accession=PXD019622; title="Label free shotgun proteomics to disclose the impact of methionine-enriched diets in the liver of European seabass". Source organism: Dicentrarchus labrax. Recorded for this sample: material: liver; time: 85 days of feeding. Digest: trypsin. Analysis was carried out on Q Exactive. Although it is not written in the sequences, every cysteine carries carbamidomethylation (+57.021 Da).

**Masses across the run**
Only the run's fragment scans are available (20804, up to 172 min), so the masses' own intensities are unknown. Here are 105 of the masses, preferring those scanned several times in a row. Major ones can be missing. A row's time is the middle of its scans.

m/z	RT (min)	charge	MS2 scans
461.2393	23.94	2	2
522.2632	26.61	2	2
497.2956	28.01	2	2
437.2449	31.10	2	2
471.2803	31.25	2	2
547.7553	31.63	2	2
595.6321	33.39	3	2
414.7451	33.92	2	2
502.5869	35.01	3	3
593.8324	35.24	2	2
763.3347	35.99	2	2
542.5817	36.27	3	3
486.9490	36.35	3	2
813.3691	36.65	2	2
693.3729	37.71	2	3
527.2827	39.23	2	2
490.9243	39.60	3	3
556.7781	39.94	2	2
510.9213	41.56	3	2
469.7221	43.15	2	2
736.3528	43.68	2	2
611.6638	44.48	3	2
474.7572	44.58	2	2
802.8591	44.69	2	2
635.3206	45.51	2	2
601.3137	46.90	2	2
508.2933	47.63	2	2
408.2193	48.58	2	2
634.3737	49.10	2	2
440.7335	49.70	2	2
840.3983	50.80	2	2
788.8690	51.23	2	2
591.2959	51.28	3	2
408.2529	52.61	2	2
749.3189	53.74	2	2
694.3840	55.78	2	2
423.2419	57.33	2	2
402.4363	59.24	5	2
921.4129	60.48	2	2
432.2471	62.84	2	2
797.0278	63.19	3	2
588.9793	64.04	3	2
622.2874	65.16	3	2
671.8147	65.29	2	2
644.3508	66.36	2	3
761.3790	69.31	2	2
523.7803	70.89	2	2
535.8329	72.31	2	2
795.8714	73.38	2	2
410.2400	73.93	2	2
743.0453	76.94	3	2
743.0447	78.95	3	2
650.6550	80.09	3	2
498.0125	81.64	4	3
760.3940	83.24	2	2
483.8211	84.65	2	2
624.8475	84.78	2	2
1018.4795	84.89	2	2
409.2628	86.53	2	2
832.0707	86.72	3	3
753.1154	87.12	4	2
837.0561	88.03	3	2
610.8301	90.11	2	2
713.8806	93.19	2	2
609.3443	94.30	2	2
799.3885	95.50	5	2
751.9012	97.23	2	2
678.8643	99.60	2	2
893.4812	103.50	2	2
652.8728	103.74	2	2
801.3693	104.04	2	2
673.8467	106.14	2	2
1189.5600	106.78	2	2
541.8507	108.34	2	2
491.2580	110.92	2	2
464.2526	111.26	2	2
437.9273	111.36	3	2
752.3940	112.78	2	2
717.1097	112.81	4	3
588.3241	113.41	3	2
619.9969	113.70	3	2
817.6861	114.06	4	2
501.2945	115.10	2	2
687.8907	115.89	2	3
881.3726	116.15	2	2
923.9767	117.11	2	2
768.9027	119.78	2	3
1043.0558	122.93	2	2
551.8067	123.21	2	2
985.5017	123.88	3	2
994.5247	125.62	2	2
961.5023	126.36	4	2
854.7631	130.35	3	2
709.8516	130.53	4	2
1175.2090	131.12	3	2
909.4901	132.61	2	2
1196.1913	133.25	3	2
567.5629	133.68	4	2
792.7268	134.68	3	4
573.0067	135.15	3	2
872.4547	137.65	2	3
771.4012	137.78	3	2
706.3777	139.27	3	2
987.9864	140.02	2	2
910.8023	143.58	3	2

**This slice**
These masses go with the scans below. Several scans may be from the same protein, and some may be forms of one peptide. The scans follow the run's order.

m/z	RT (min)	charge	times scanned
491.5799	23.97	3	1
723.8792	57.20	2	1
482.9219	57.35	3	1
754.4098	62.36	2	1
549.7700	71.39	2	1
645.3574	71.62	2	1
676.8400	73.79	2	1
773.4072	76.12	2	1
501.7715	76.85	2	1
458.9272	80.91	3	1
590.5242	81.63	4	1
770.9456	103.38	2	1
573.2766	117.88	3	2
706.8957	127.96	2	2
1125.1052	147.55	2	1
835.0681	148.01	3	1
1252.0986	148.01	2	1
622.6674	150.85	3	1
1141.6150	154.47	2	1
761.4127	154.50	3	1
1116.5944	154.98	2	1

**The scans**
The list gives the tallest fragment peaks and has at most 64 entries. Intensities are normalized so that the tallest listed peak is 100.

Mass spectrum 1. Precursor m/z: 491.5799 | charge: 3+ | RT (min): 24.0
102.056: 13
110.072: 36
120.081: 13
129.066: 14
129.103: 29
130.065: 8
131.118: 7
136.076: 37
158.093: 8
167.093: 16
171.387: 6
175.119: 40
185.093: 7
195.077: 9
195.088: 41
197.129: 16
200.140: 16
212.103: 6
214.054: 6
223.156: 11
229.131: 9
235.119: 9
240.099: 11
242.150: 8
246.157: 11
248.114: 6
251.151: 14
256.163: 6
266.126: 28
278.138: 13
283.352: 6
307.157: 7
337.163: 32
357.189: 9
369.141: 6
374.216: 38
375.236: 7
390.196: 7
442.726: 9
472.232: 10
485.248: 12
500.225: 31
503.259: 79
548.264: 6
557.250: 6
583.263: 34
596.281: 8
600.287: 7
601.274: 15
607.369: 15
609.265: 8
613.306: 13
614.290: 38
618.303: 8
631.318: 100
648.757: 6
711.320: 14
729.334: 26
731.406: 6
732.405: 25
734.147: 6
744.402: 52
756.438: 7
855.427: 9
Identified fragments:
- 175.12: y1 +R
- 246.16: y2 +A
- 374.22: y3 +Q
- 503.26: y4 +E
- 631.32: y5 +Q
- 744.40: y6 +L
- 195.09: b2 +GH
- 266.13: b3 +A
- 337.16: b4 +A
- 500.23: b5 +Y
- 601.27: b6 +T
- 729.33: b7 +Q
- 614.29: b11++
- 158.09: y1-NH3
- 229.13: y2-NH3
- 357.19: y3-NH3
- 485.25: y4-H2O
- 613.31: y5-H2O
- 307.16: y5-H2O++
- 855.43: y7-NH3
- 248.11: b3-H2O
- 583.26: b6-H2O
- 711.32: b7-H2O
- 167.09: a2
- 472.23: a5
- 242.15: internal-QL
- 102.06: Imm-E
- 110.07: Imm-H
- 136.08: Imm-Y
Ranking: {"GHAAYTQLQEQAR": "99%"}
Protein: FGGY carbohydrate kinase domain-containing protein (fggy, A0A8C4FB93)

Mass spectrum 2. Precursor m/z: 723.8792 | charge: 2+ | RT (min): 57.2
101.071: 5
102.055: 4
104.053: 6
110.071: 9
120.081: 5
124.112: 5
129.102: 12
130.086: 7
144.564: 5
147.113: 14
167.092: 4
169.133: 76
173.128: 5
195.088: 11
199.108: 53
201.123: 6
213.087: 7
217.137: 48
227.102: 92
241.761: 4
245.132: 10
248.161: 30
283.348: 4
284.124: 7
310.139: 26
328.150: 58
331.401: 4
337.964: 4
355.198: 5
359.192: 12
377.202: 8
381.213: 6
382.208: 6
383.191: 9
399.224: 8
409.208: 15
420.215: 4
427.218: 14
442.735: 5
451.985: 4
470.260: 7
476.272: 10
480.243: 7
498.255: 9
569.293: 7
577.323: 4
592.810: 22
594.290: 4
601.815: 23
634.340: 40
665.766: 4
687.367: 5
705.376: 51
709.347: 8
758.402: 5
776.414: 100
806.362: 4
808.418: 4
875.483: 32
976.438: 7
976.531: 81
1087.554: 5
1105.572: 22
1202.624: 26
Identified fragments:
- 147.11: y1 +K
- 248.16: y2 +T
- 377.20: y3 +E
- 476.27: y4 +V
- 577.32: y5 +T
- 634.34: y6 +G
- 705.38: y7 +A
- 776.41: y8 +A
- 875.48: y9 +V
- 976.53: y10 +T
- 1105.57: y11 +E
- 1202.62: y12 +P
- 601.82: y12++
- 245.13: b2 +LM
- 129.10: y1-H2O
- 130.09: y1-NH3
- 359.19: y3-H2O
- 687.37: y7-H2O
- 758.40: y8-H2O
- 1087.55: y11-H2O
- 592.81: y12-H2O++
- 217.14: a2
- 173.13: internal-TV-CO
- 199.11: internal-PE-CO
- 201.12: internal-TV
- 227.10: internal-PE
- 310.14: internal-PET-H2O
- 328.15: internal-PET
- 427.22: internal-PETV
- 498.26: internal-PETVA
- 569.29: internal-PETVAA
- 102.06: Imm-E
- 104.05: Imm-M
Ranking: {"LMPETVAAGTVETK": "99%"}
Protein: Mitochondrial glutamate carrier 1 (slc25a22a, A0A8P4G680)

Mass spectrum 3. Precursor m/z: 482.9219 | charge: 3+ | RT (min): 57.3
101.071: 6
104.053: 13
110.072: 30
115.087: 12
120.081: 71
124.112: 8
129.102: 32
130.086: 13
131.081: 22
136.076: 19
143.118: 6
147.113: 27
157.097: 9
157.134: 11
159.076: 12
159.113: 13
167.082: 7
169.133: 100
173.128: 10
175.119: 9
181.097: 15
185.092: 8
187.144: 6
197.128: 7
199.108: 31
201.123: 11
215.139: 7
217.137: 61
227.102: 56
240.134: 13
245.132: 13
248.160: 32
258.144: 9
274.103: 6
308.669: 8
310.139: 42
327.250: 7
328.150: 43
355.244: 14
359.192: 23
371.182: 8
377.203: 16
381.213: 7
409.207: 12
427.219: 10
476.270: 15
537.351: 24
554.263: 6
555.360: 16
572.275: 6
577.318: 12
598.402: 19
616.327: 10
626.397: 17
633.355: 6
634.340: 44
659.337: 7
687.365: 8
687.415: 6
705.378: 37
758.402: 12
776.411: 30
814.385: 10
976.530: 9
Same neutral mass as scan 2, at another charge and at about the same time. The peaks in common include scan 2's y2, y3, y4, y5, y6, y7, y8 and y10.
Identified fragments:
- 147.11: y1 +K
- 248.16: y2 +T
- 377.20: y3 +E
- 476.27: y4 +V
- 577.32: y5 +T
- 634.34: y6 +G
- 705.38: y7 +A
- 776.41: y8 +A
- 976.53: y10 +TV
- 245.13: b2 +LM
- 572.28: b5 +PET
- 129.10: y1-H2O
- 130.09: y1-NH3
- 359.19: y3-H2O
- 616.33: y6-H2O
- 308.67: y6-H2O++
- 687.37: y7-H2O
- 758.40: y8-H2O
- 554.26: b5-H2O
- 217.14: a2
- 240.13: internal-GTV-H2O
- 258.14: internal-GTV
- 310.14: internal-PET-H2O
- 328.15: internal-PET
- 427.22: internal-PETV
- 104.05: Imm-M
Ranking: {"LMPETVAAGTVETK": "99%"}
Protein: Mitochondrial glutamate carrier 1 (slc25a22a, A0A8P4G680)

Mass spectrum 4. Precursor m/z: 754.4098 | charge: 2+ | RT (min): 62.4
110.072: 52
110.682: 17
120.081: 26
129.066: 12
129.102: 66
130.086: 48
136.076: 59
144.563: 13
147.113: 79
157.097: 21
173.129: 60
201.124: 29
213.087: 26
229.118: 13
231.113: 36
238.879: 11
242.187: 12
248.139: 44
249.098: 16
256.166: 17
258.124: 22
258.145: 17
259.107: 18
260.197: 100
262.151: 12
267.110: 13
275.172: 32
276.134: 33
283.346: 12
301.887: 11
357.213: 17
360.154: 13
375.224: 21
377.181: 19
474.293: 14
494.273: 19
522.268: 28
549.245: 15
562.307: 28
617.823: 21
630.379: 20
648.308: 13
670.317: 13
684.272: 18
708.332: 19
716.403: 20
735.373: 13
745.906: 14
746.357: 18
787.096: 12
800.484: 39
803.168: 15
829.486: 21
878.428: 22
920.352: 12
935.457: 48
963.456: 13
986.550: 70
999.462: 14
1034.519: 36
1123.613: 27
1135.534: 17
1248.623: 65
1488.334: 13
Identified fragments:
- 147.11: y1 +K
- 260.20: y2 +L
- 375.22: y3 +D
- 474.29: y4 +V
- 630.38: y6 +GV
- 800.48: y8 +GL
- 986.55: y10 +GE
- 1123.61: y11 +H
- 562.31: y11++
- 157.10: b2 +VG
- 256.17: b3 +V
- 522.27: b5 +EH
- 708.33: b7 +GE
- 878.43: b9 +GL
- 935.46: b10 +G
- 1034.52: b11 +V
- 1248.62: b13 +VD
- 130.09: y1-NH3
- 242.19: y2-H2O
- 357.21: y3-H2O
- 617.82: y12-H2O++
- 129.10: a2
- 494.27: a5
- 201.12: internal-VE-CO
- 229.12: internal-VE
- 249.10: internal-EH-H2O
- 267.11: internal-EH
- 110.07: Imm-H
Ranking: {"VGVEHGEGLGVVDLK": "99%"}
Protein: Fumarylacetoacetate hydrolase domain containing 2A (A0A8C4IHH5)

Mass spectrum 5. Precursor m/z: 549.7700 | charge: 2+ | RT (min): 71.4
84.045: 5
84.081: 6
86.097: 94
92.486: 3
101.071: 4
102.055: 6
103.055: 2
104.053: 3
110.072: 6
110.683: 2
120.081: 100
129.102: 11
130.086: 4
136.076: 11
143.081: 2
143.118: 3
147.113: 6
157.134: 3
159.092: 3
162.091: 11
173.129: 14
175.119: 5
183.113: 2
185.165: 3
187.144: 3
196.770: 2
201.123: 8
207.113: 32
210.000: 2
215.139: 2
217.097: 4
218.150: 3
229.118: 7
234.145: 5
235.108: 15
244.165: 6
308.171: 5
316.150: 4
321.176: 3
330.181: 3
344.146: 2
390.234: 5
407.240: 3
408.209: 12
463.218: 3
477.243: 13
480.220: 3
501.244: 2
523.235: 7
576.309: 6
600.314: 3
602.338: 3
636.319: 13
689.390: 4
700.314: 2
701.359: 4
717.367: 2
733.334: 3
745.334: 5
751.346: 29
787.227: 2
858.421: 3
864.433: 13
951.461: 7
Identified fragments:
- 147.11: y1 +K
- 234.15: y2 +S
- 321.18: y3 +S
- 408.21: y4 +S
- 523.24: y5 +D
- 636.32: y6 +L
- 751.35: y7 +D
- 864.43: y8 +I
- 951.46: y9 +S
- 235.11: b2 +FS
- 463.22: b4 +ID
- 129.10: y1-H2O
- 130.09: y1-NH3
- 733.33: y7-H2O
- 217.10: b2-H2O
- 330.18: b3-H2O
- 207.11: a2
- 173.13: internal-SI-CO
- 183.11: internal-SI-H2O
- 201.12: internal-SI
- 229.12: internal-ID
- 316.15: internal-SID
- 344.15: internal-DLD
- 84.08: Imm-K-NH3
- 86.10: Imm-L/I
- 120.08: Imm-F
Ranking: {"FSIDLDSSSK": "99%"}
Protein: Ig-like domain-containing protein (A0A8C4NQM2)

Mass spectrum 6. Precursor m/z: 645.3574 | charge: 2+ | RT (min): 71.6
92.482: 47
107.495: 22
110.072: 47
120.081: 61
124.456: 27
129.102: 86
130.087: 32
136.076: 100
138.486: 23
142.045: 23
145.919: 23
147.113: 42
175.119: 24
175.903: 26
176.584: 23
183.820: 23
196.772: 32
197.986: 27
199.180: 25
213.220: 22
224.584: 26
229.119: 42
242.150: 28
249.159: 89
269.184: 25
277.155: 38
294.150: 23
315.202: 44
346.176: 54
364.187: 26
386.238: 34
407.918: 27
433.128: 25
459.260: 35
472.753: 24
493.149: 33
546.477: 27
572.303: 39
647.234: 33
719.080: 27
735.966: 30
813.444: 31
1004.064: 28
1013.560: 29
Identified fragments:
- 147.11: y1 +K
- 315.20: y3 +PA
- 386.24: y4 +A
- 572.30: y6 +GE
- 813.44: y8 +LQ
- 1013.56: y10 +SI
- 277.16: b2 +LY
- 364.19: b3 +S
- 129.10: y1-H2O
- 130.09: y1-NH3
- 346.18: b3-H2O
- 459.26: b4-H2O
- 249.16: a2
- 136.08: Imm-Y
Ranking: {"LYSILQGEAPAK": "99%"}
Protein: U2 snRNP-associated SURP motif-containing protein (u2surp, A0A8C4ERX9)

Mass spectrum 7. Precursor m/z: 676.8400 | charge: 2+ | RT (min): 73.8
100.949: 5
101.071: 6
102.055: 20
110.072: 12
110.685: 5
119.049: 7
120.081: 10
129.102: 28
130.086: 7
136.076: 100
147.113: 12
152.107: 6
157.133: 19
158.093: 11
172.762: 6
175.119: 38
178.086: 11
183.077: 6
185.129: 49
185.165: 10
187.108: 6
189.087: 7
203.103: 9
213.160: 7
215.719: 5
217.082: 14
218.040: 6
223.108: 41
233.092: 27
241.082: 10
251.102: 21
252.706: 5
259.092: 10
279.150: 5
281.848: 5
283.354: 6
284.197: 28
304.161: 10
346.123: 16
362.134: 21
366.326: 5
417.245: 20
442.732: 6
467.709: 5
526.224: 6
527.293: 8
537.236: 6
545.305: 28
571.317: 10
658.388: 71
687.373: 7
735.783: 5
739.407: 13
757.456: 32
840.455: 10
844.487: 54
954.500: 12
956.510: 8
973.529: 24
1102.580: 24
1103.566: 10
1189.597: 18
Identified fragments:
- 175.12: y1 +R
- 304.16: y2 +E
- 417.25: y3 +L
- 545.31: y4 +Q
- 658.39: y5 +L
- 757.46: y6 +V
- 844.49: y7 +S
- 973.53: y8 +E
- 1102.58: y9 +E
- 1189.60: y10 +S
- 251.10: b2 +YS
- 158.09: y1-NH3
- 527.29: y4-H2O
- 956.51: y8-NH3
- 233.09: b2-H2O
- 362.13: b3-H2O
- 223.11: a2
- 185.17: internal-VL-CO
- 187.11: internal-SV
- 189.09: internal-SE-CO
- 213.16: internal-VL
- 217.08: internal-SE
- 241.08: internal-EE-H2O
- 259.09: internal-EE
- 346.12: internal-SEE
- 101.07: Imm-Q
- 102.06: Imm-E
- 136.08: Imm-Y
Ranking: {"YSEESVLQLER": "99%"}
Protein: Ecotropic viral integration site 5 (evi5b, A0A8C4GFT8)
Further peaks fit a co-eluting peptide: AIVINTPNNPLGK [z=2] - y1 147.11, b2 185.13, b3 284.20, y7 739.41, y8 840.46, y9 954.50

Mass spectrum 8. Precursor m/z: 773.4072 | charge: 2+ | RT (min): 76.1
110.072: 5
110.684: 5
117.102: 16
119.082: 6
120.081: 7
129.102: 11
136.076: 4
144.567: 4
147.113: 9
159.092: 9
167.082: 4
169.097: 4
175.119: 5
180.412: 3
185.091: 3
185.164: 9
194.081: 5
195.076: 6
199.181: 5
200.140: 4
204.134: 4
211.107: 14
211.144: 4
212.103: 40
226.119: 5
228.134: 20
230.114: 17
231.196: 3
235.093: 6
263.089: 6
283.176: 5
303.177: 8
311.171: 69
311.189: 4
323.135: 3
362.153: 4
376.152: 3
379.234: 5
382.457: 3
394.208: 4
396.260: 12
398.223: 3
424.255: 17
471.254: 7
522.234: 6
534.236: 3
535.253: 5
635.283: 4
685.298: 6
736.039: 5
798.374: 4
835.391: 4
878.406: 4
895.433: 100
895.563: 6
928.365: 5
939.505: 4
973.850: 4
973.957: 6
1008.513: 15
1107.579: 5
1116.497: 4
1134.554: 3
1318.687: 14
Identified fragments:
- 147.11: y1 +K
- 522.23: y4 +CTN
- 685.30: y5 +Y
- 798.37: y6 +L
- 895.43: y7 +P
- 1008.51: y8 +I
- 1107.58: y9 +V
- 1318.69: y11 +PN
- 228.13: b2 +VQ
- 129.10: y1-H2O
- 878.41: y7-NH3
- 211.11: b2-NH3
- 200.14: a2
- 311.17: internal-PNV
- 424.26: internal-PNVI
- 534.24: internal-PLYC
- 635.28: internal-PLYCT
- 136.08: Imm-Y
Ranking: {"VQPNVIPLYCTNK": "99%"}
Protein: Sodium/potassium-transporting ATPase subunit beta (atp1b1b, A0A8C4GJA0)

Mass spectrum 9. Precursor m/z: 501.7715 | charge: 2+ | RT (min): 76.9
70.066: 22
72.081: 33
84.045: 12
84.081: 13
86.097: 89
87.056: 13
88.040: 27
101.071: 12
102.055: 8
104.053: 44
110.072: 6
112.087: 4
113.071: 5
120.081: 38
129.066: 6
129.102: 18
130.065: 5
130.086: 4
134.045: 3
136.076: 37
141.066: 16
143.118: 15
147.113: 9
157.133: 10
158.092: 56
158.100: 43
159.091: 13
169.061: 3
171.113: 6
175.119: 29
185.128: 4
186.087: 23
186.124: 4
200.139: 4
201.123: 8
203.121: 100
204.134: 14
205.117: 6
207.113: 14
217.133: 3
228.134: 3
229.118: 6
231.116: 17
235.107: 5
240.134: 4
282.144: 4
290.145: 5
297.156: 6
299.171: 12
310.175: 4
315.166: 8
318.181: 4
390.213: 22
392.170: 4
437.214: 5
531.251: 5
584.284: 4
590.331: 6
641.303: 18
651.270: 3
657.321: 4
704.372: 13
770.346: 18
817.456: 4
Identified fragments:
- 147.11: y1 +K
- 204.13: y2 +G
- 390.21: y3 +W
- 590.33: y5 +SL
- 704.37: y6 +N
- 817.46: y7 +L
- 186.09: b2 +NA
- 299.17: b3 +L
- 129.10: y1-H2O
- 130.09: y1-NH3
- 186.12: y2-H2O
- 169.06: b2-NH3
- 282.14: b3-NH3
- 87.06: a1
- 158.09: a2
- 297.16: internal-LNS-H2O
- 315.17: internal-LNS
- 84.08: Imm-K-NH3
- 86.10: Imm-L/I
- 159.09: Imm-W
Ranking: {"NALNSLWGK": "99%"}
Protein: Eukaryotic translation initiation factor 3 subunit E (EIF3E, A0A8P4JV12)

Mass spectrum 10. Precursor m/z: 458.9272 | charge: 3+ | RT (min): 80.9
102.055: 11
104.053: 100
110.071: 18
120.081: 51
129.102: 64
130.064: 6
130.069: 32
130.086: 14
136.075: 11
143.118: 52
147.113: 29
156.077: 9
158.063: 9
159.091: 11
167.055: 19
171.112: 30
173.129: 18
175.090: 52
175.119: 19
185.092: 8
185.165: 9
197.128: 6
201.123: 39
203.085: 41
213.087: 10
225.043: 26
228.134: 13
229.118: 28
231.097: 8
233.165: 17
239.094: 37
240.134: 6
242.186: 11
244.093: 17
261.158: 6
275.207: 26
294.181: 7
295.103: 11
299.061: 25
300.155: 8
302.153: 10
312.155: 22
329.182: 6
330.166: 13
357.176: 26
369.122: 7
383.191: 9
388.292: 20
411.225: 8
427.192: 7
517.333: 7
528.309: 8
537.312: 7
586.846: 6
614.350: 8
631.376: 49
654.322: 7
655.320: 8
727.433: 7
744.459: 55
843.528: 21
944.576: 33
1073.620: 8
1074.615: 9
Identified fragments: nothing assigned
Ranking: unassigned

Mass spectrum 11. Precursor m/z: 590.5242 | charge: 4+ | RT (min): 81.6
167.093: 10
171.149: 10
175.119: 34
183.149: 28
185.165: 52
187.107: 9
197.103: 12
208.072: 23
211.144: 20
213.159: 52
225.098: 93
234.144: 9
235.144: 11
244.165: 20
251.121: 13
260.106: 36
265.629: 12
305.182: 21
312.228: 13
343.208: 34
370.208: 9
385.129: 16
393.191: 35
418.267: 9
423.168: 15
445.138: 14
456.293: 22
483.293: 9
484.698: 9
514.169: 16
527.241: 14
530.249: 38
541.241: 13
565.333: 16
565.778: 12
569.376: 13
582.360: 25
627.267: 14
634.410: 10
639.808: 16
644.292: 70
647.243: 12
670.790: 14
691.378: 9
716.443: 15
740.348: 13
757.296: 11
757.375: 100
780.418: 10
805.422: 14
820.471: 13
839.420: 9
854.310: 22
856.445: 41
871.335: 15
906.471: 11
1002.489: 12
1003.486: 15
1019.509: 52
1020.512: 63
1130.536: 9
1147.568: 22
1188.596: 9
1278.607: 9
Identified fragments:
- 175.12: y1 +R
- 393.19: y3 +SM
- 530.25: y4 +H
- 265.63: y4++
- 644.29: y5 +N
- 757.38: y6 +L
- 856.45: y7 +V
- 1019.51: y8 +Y
- 1147.57: y9 +Q
- 1278.61: y10 +M
- 639.81: y10++
- 225.10: b2 +SH
- 385.13: b3 +C
- 514.17: b4 +E
- 757.30: b6 +KD
- 871.34: b7 +N
- 484.70: b8++ +P
- 541.24: b9++ +L
- 670.79: b11++ +MQ
- 627.27: y5-NH3
- 740.35: y6-NH3
- 839.42: y7-NH3
- 1002.49: y8-NH3
- 1130.54: y9-NH3
- 565.78: y9-NH3++
- 854.31: b7-NH3
- 183.15: internal-PL-CO
- 211.14: internal-PL
- 260.11: internal-MQ
- 423.17: internal-MQY
- 1003.49: y8-NH3 M+1
Ranking: {"SHCEKDNPLMQYVLNHSMR": "99%"}
Protein: Catechol-O-methyltransferase domain-containing protein 1 (COMTD1, E6ZHH2)
Further peaks fit a co-eluting peptide: VLVVGNPANTNCLIASK [z=3] - b2 213.16, y2 234.14, y3 305.18, b3 312.23, y4 418.27, b6 582.36, y6 691.38, y7 805.42, y8 906.47, y9 1020.51, y11 1188.60

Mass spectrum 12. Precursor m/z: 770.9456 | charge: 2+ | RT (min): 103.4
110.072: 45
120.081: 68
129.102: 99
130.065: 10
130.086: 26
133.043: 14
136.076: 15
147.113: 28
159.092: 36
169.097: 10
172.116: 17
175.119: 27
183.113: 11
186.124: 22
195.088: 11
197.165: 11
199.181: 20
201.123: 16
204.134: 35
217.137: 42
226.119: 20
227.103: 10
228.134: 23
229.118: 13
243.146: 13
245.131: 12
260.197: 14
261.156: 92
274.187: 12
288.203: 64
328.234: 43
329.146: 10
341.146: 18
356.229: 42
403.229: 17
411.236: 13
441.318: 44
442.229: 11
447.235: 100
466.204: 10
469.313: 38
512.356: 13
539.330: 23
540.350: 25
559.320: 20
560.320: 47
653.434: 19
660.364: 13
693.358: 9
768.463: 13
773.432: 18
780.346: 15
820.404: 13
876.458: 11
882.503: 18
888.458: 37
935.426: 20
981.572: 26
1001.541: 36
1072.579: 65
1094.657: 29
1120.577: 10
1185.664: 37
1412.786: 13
Identified fragments:
- 147.11: y1 +K
- 204.13: y2 +G
- 261.16: y3 +G
- 447.24: y4 +W
- 560.32: y5 +L
- 773.43: y7 +NV
- 888.46: y8 +D
- 1001.54: y9 +I
- 1072.58: y10 +A
- 1185.66: y11 +I
- 1412.79: y14 +GGI
- 186.12: b2 +KG
- 243.15: b3 +G
- 356.23: b4 +I
- 469.31: b5 +I
- 540.35: b6 +A
- 653.43: b7 +I
- 768.46: b8 +D
- 882.50: b9 +N
- 981.57: b10 +V
- 1094.66: b11 +L
- 129.10: y1-H2O
- 130.09: y1-NH3
- 169.10: b2-NH3
- 226.12: b3-NH3
- 328.23: a4
- 441.32: a5
- 512.36: a6
- 201.12: internal-ID-CO
- 228.13: internal-GGI
- 229.12: internal-ID
- 329.15: internal-DNV
- 442.23: internal-IDNV
- 159.09: Imm-W
Ranking: {"KGGIIAIDNVLWGGK": "99%"}
Protein: Catechol-O-methyltransferase domain-containing protein 1 (COMTD1, E6ZHH2)

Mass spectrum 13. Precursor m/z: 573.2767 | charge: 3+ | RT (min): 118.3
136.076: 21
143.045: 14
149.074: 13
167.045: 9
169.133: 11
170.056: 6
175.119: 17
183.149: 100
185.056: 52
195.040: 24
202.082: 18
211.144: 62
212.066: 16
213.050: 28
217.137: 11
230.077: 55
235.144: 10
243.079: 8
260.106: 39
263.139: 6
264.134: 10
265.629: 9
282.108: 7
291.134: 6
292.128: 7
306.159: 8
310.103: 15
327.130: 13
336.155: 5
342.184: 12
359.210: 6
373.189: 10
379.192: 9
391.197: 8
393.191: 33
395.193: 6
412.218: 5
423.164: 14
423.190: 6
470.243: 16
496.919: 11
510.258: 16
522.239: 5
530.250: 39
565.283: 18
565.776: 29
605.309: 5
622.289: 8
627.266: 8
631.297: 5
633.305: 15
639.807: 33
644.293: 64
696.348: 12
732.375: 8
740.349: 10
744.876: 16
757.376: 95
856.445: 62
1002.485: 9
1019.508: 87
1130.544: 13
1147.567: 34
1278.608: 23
Relative to scan 11, the neutral mass is about 641.26 Da lighter. The peaks in common include that scan's y4++, y5, y6, y7, y8, y9, y10 and y10++. Moved by the same mass: scan 11's b7 to 230.08 (b2 here).
Identified fragments:
- 175.12: y1 +R
- 306.16: y2 +M
- 393.19: y3 +S
- 530.25: y4 +H
- 265.63: y4++
- 644.29: y5 +N
- 757.38: y6 +L
- 379.19: y6++
- 856.45: y7 +V
- 1019.51: y8 +Y
- 510.26: y8++
- 1147.57: y9 +Q
- 1278.61: y10 +M
- 639.81: y10++
- 696.35: y11++ +L
- 744.88: y12++ +P
- 496.92: y12+++
- 230.08: b2 +DN
- 327.13: b3 +P
- 627.27: y5-NH3
- 740.35: y6-NH3
- 1002.49: y8-NH3
- 1130.54: y9-NH3
- 565.28: y9-H2O++
- 565.78: y9-NH3++
- 631.30: y10-NH3++
- 212.07: b2-H2O
- 213.05: b2-NH3
- 310.10: b3-NH3
- 423.19: b4-NH3
- 202.08: a2
- 183.15: internal-PL-CO
- 211.14: internal-PL
- 235.14: internal-YV-CO
- 260.11: internal-MQ
- 263.14: internal-YV
- 264.13: internal-QY-CO
- 292.13: internal-QY
- 342.18: internal-PLM
- 373.19: internal-LMQ
- 391.20: internal-QYV
- 470.24: internal-PLMQ
- 522.24: internal-MQYV
- 633.31: internal-PLMQY
- 732.38: internal-PLMQYV
- 136.08: Imm-Y
Ranking: {"DNPLMQYVLNHSMR": "99%"}
Protein: Catechol-O-methyltransferase domain-containing protein 1 (COMTD1, E6ZHH2)

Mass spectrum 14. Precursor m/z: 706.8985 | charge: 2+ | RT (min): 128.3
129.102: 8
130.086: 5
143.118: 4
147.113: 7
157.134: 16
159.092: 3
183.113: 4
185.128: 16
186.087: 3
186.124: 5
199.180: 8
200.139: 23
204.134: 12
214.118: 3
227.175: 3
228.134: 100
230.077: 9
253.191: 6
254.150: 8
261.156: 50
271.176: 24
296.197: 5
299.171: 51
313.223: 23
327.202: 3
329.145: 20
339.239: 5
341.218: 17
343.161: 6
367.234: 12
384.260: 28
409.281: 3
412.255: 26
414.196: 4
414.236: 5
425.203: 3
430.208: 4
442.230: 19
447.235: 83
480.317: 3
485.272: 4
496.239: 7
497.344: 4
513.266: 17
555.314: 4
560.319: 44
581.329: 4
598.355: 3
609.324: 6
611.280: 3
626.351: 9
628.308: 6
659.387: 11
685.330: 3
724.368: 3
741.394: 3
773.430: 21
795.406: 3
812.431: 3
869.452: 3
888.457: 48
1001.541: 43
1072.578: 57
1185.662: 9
Against scan 12, the neutral mass is about 128.09 Da lighter. Shared peaks include that scan's y3, y4, y5, y7, y8, y9, y10 and y11. Moved by the same mass: that scan's b4 to 228.13 (b3 here), b5 to 341.22 (b4 here), b6 to 412.26 (b5 here).
Identified fragments:
- 147.11: y1 +K
- 204.13: y2 +G
- 261.16: y3 +G
- 447.24: y4 +W
- 560.32: y5 +L
- 659.39: y6 +V
- 773.43: y7 +N
- 888.46: y8 +D
- 1001.54: y9 +I
- 1072.58: y10 +A
- 1185.66: y11 +I
- 228.13: b3 +GGI
- 341.22: b4 +I
- 412.26: b5 +A
- 129.10: y1-H2O
- 130.09: y1-NH3
- 186.12: y2-H2O
- 430.21: y4-NH3
- 200.14: a3
- 313.22: a4
- 384.26: a5
- 157.13: internal-IA-CO
- 185.13: internal-IA
- 199.18: internal-II-CO
- 214.12: internal-NV
- 227.18: internal-II
- 230.08: internal-DN
- 327.20: internal-NVL
- 329.15: internal-DNV
- 343.16: internal-IDN
- 414.20: internal-AIDN
- 442.23: internal-IDNV
- 159.09: Imm-W
Ranking: {"GGIIAIDNVLWGGK": "99%"}
Protein: Catechol-O-methyltransferase domain-containing protein 1 (COMTD1, E6ZHH2)

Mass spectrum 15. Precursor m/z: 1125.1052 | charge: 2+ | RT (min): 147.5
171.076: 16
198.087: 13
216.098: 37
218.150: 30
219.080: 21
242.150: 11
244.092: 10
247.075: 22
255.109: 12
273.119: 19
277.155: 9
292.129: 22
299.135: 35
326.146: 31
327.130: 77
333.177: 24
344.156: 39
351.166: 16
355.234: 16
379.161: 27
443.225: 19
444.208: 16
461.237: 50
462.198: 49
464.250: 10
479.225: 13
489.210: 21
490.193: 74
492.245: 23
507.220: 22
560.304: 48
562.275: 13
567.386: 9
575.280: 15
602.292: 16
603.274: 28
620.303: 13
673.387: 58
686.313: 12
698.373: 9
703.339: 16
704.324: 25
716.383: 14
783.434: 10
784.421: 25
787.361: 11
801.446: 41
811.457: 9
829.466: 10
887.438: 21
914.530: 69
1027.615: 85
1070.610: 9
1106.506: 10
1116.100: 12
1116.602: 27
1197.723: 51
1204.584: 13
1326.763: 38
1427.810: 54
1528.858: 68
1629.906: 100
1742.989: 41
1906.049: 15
Identified fragments:
- 218.15: y2 +AK
- 333.18: y3 +D
- 461.24: y4 +Q
- 560.30: y5 +V
- 673.39: y6 +L
- 801.45: y7 +Q
- 914.53: y8 +L
- 1027.62: y9 +L
- 1197.72: y11 +AV
- 1326.76: y12 +E
- 1427.81: y13 +T
- 1528.86: y14 +T
- 1629.91: y15 +T
- 1742.99: y16 +L
- 1906.05: y17 +Y
- 216.10: b2 +QS
- 273.12: b3 +G
- 344.16: b4 +A
- 507.22: b5 +Y
- 620.30: b6 +L
- 443.23: y4-H2O
- 444.21: y4-NH3
- 783.43: y7-H2O
- 784.42: y7-NH3
- 198.09: b2-H2O
- 255.11: b3-H2O
- 326.15: b4-H2O
- 327.13: b4-NH3
- 489.21: b5-H2O
- 490.19: b5-NH3
- 602.29: b6-H2O
- 603.27: b6-NH3
- 703.34: b7-H2O
- 704.32: b7-NH3
- 1106.51: b11-NH3
- 1204.58: b12-H2O
- 479.23: a5
- 1116.10: precursor-H2O++
- 1116.60: precursor-NH3++
- 242.15: internal-LQ
- 244.09: internal-QD
- 277.16: internal-YL
- 292.13: internal-GAY
- 355.23: internal-LLQ
- 379.16: internal-SGAY
Ranking: {"QSGAYLTTTEAVLLQLVQDAK": "99%"}
Protein: Isochorismatase domain containing 2 (A0A8C4DFE2)

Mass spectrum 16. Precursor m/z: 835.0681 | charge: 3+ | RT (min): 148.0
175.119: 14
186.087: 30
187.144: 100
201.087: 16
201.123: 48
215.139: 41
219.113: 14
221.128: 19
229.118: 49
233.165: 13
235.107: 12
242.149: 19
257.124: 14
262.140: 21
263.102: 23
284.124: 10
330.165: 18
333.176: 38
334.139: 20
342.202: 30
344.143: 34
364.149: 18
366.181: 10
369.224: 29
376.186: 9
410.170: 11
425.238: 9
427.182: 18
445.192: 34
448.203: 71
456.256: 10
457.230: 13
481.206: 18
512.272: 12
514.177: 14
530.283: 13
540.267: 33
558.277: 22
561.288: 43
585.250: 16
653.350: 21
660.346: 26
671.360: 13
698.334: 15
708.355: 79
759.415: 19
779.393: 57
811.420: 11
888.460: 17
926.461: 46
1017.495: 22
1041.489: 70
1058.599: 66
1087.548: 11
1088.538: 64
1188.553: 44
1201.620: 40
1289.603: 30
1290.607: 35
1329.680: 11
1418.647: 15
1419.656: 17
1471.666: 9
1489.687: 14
Identified fragments:
- 262.14: y2 +DK
- 333.18: y3 +A
- 448.20: y4 +D
- 561.29: y5 +I
- 708.36: y6 +F
- 779.39: y7 +A
- 926.46: y8 +F
- 1041.49: y9 +D
- 1188.55: y10 +F
- 1289.60: y11 +T
- 1418.65: y12 +E
- 1489.69: y13 +A
- 215.14: b2 +TL
- 330.17: b3 +D
- 445.19: b4 +D
- 558.28: b5 +L
- 671.36: b6 +L
- 1471.67: y13-H2O
- 427.18: b4-H2O
- 540.27: b5-H2O
- 653.35: b6-H2O
- 811.42: b8-H2O
- 187.14: a2
- 530.28: a5
- 186.09: internal-GQ
- 201.09: internal-AE
- 201.12: internal-LS
- 219.11: internal-FA
- 229.12: internal-LD
- 235.11: internal-FD-CO
- 257.12: internal-AGQ
- 263.10: internal-FD
- 334.14: internal-DFA
- 342.20: internal-DLL
- 344.14: internal-LDD
- 364.15: internal-TFD
- 366.18: internal-FAF
- 376.19: internal-FID
- 410.17: internal-FDF
- 457.23: internal-LDDL
- 481.21: internal-FDFA
- 1290.61: y11 M+1
- 1419.66: y12 M+1
Ranking: {"TLDDLLSAGQAETFDFAFIDADK": "99%"}
Protein: Catechol-O-methyltransferase domain-containing protein 1 (COMTD1, E6ZHH2)

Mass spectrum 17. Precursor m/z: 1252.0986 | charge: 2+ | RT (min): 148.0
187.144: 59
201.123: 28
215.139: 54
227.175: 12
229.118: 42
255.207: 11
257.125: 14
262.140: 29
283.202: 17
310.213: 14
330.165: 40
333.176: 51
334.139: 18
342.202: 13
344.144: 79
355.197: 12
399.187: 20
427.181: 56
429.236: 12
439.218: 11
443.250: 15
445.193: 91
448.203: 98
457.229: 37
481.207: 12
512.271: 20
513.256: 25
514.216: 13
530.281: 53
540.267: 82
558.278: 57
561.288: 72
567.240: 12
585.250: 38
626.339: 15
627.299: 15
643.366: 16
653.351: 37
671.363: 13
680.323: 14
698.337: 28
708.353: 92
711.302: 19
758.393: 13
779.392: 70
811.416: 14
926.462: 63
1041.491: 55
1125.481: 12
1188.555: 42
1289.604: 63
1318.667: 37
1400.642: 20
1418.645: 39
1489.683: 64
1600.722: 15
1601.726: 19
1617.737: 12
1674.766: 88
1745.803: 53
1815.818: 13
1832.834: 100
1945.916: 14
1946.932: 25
Same neutral mass as scan 16, at another charge and at about the same time. Shared peaks include that scan's y6, y7, y8, y9, y10, y11, y12 and y13.
Identified fragments:
- 262.14: y2 +DK
- 333.18: y3 +A
- 448.20: y4 +D
- 561.29: y5 +I
- 708.35: y6 +F
- 779.39: y7 +A
- 926.46: y8 +F
- 1041.49: y9 +D
- 1188.56: y10 +F
- 1289.60: y11 +T
- 1418.65: y12 +E
- 1489.68: y13 +A
- 1617.74: y14 +Q
- 1674.77: y15 +G
- 1745.80: y16 +A
- 1832.83: y17 +S
- 1945.92: y18 +L
- 215.14: b2 +TL
- 330.17: b3 +D
- 445.19: b4 +D
- 558.28: b5 +L
- 671.36: b6 +L
- 758.39: b7 +S
- 1400.64: y12-H2O
- 1600.72: y14-NH3
- 1815.82: y17-NH3
- 427.18: b4-H2O
- 540.27: b5-H2O
- 653.35: b6-H2O
- 811.42: b8-H2O
- 187.14: a2
- 530.28: a5
- 643.37: a6
- 201.12: internal-LS
- 227.18: internal-LL
- 229.12: internal-LD
- 257.13: internal-AGQ
- 334.14: internal-DFA
- 342.20: internal-DLL
- 344.14: internal-LDD
- 429.24: internal-DLLS
- 457.23: internal-LDDL
- 481.21: internal-FDFA
- 1601.73: y14-NH3 M+1
- 1946.93: y18 M+1
Ranking: {"TLDDLLSAGQAETFDFAFIDADK": "99%"}
Protein: Catechol-O-methyltransferase domain-containing protein 1 (COMTD1, E6ZHH2)

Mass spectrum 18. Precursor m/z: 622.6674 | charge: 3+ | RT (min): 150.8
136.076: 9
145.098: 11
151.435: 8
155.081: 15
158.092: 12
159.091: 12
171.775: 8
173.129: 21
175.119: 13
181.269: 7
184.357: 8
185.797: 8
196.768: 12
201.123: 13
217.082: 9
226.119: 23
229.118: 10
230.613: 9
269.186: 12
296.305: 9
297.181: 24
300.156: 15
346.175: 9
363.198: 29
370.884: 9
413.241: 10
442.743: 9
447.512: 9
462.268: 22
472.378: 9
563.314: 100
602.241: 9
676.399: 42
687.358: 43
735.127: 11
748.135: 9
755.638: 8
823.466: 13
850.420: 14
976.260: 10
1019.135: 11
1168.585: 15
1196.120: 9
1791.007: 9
Identified fragments:
- 175.12: y1 +R
- 363.20: y3 +TS
- 462.27: y4 +V
- 563.31: y5 +T
- 676.40: y6 +L
- 823.47: y7 +F
- 1168.59: y10 +TDE
- 158.09: y1-NH3
- 346.18: y3-NH3
- 155.08: b2-H2O
- 226.12: b3-H2O
- 145.10: a2
- 173.13: internal-TV-CO
- 201.12: internal-TV
- 217.08: internal-TD
- 229.12: internal-LD
- 300.16: internal-ALD
- 413.24: internal-ALDL
Ranking: {"ATALDLLTDEFLTVTSR": "90%"}
Protein: mitogen-activated protein kinase kinase kinase (map3k5, A0A8C4DGR5)

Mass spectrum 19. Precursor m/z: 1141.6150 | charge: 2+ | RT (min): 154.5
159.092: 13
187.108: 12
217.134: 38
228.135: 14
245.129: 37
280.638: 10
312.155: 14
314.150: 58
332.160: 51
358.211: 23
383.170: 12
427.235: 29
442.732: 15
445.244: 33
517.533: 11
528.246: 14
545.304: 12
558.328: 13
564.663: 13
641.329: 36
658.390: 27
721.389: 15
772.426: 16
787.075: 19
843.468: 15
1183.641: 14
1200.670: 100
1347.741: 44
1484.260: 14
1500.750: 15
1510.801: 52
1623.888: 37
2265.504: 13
Identified fragments:
- 545.30: y5
- 658.39: y6 +L
- 843.47: y8 +AN
- 1200.67: y11 +PLF
- 1347.74: y12 +F
- 1623.89: y14 +IY
- 312.16: b3 +DVP
- 772.43: b7
- 1510.80: b13
- 1183.64: y11-NH3
- 528.25: b5-H2O
- 641.33: b6-H2O
- 187.11: a2
- 217.13: internal-PF-CO
- 228.14: internal-NL
- 245.13: internal-PF
- 314.15: internal-PFS-H2O
- 332.16: internal-PFS
- 358.21: internal-FPL
- 445.24: internal-PFSI
- 558.33: internal-PFSII
- 721.39: internal-PFSIIY
Ranking: {"DVPFSIIYFPLFANLNNLGK": "90%"}
Protein: Mitochondrial glutamate carrier 1 (slc25a22a, A0A8P4G680)

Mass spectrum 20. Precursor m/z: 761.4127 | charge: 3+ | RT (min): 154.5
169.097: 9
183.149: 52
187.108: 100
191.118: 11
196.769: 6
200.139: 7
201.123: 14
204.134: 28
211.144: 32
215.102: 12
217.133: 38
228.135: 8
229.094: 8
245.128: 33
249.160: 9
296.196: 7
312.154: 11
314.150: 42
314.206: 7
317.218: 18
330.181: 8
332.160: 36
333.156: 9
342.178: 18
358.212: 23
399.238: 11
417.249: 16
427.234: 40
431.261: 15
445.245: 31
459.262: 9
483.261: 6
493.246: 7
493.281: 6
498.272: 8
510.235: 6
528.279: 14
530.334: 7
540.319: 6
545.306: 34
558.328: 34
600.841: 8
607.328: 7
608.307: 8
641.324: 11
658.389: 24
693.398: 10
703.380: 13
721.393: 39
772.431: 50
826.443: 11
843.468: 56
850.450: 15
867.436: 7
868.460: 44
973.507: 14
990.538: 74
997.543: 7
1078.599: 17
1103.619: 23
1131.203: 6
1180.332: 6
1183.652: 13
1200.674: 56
The same neutral mass as scan 19, in a different charge state and at about the same time. Shared peaks include that scan's b3, b7, y5, y6, y8 and y11.
Identified fragments:
- 204.13: y2 +GK
- 317.22: y3 +L
- 431.26: y4 +N
- 545.31: y5 +N
- 658.39: y6 +L
- 843.47: y8 +AN
- 990.54: y9 +F
- 1103.62: y10 +L
- 1200.67: y11 +P
- 600.84: y11++
- 215.10: b2 +DV
- 312.15: b3 +P
- 772.43: b7
- 528.28: y5-NH3
- 826.44: y8-NH3
- 973.51: y9-NH3
- 1183.65: y11-NH3
- 641.32: b6-H2O
- 187.11: a2
- 183.15: internal-PL-CO
- 200.14: internal-NL-CO
- 201.12: internal-SI
- 211.14: internal-PL
- 217.13: internal-PF-CO
- 228.14: internal-NL
- 229.09: internal-NN
- 245.13: internal-PF
- 296.20: internal-SII-H2O
- 314.15: internal-PFS-H2O
- 314.21: internal-SII
- 332.16: internal-PFS
- 333.16: internal-FAN
- 342.18: internal-NLN
- 358.21: internal-FPL
- 445.25: internal-PFSI
- 558.33: internal-PFSII
- 721.39: internal-PFSIIY
Ranking: {"DVPFSIIYFPLFANLNNLGK": "99%"}
Protein: Mitochondrial glutamate carrier 1 (slc25a22a, A0A8P4G680)

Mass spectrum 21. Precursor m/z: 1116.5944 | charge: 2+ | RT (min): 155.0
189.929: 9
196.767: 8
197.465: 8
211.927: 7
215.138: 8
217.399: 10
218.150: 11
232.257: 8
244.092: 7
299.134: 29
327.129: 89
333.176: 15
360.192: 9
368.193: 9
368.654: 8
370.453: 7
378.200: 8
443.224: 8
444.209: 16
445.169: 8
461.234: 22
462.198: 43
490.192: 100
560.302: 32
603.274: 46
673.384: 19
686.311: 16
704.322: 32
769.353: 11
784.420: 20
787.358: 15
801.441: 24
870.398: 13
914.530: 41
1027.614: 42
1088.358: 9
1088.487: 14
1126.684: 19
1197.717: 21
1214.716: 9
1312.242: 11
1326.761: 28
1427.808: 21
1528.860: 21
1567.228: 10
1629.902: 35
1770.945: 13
Compared with scan 15, the neutral mass is about 17.02 Da lighter. Recurring here: that scan's y7, y8, y9, y11, y12, y13, y14 and y15. Shifted by that mass: scan 15's b4 to 327.13, b5 to 490.19, b6 to 603.27.
Identified fragments:
- 218.15: y2 +AK
- 333.18: y3 +D
- 461.23: y4 +Q
- 560.30: y5 +V
- 673.38: y6 +L
- 801.44: y7 +Q
- 914.53: y8 +L
- 1027.61: y9 +L
- 1126.68: y10 +V
- 1197.72: y11 +A
- 1326.76: y12 +E
- 1427.81: y13 +T
- 1528.86: y14 +T
- 1629.90: y15 +T
- 327.13: b4
- 490.19: b5 +Y
- 603.27: b6 +L
- 704.32: b7 +T
- 443.22: y4-H2O
- 444.21: y4-NH3
- 784.42: y7-NH3
- 686.31: b7-H2O
- 787.36: b8-H2O
- 1088.49: b11-H2O
- 299.13: a4
- 462.20: a5
- 215.14: internal-LT
- 244.09: internal-QD
- 360.19: internal-YLT-H2O
- 378.20: internal-YLT
Ranking: {"(pyro)-QSGAYLTTTEAVLLQLVQDAK": "99%"}
Protein: Isochorismatase domain containing 2 (A0A8C4DFE2)

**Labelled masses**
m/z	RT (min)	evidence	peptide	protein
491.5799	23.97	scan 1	GHAAYTQLQEQAR	fggy
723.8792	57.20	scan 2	LMPETVAAGTVETK	slc25a22a
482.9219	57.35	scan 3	LMPETVAAGTVETK	slc25a22a
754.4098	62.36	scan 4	VGVEHGEGLGVVDLK	Fumarylacetoacetate hydrolase domain containing 2A (A0A8C4IHH5)
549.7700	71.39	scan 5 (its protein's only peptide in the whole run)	FSIDLDSSSK	Ig-like domain-containing protein (A0A8C4NQM2) (rests on one peptide)
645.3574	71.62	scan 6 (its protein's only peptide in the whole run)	LYSILQGEAPAK	u2surp (rests on one peptide)
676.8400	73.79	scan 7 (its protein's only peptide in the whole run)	YSEESVLQLER	evi5b (rests on one peptide)
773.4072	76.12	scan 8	VQPNVIPLYCTNK	atp1b1b
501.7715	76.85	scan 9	NALNSLWGK	EIF3E
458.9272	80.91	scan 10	no label	-
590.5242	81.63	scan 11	SHCEKDNPLMQYVLNHSMR	COMTD1
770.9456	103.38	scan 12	KGGIIAIDNVLWGGK	COMTD1
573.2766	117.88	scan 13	DNPLMQYVLNHSMR	COMTD1
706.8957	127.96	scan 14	GGIIAIDNVLWGGK	COMTD1
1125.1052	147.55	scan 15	QSGAYLTTTEAVLLQLVQDAK	Isochorismatase domain containing 2 (A0A8C4DFE2)
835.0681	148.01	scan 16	TLDDLLSAGQAETFDFAFIDADK	COMTD1
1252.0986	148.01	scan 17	TLDDLLSAGQAETFDFAFIDADK	COMTD1
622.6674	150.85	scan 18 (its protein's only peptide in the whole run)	ATALDLLTDEFLTVTSR	map3k5 (rests on one peptide)
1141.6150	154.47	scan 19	DVPFSIIYFPLFANLNNLGK	slc25a22a
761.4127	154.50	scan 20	DVPFSIIYFPLFANLNNLGK	slc25a22a
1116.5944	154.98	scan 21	(pyro)-QSGAYLTTTEAVLLQLVQDAK	Isochorismatase domain containing 2 (A0A8C4DFE2)

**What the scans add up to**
- Scans 2, 3, 19 and 20: 2 peptides of Mitochondrial glutamate carrier 1 (slc25a22a, A0A8P4G680). These scans cover residues 159-172 and 203-222 of its 329 residues.
- Scans 11, 12, 13, 14, 16 and 17: 5 peptides of Catechol-O-methyltransferase domain-containing protein 1 (COMTD1, E6ZHH2). These scans cover residues 40-58, 160-182 and 198-212 of its 256 residues.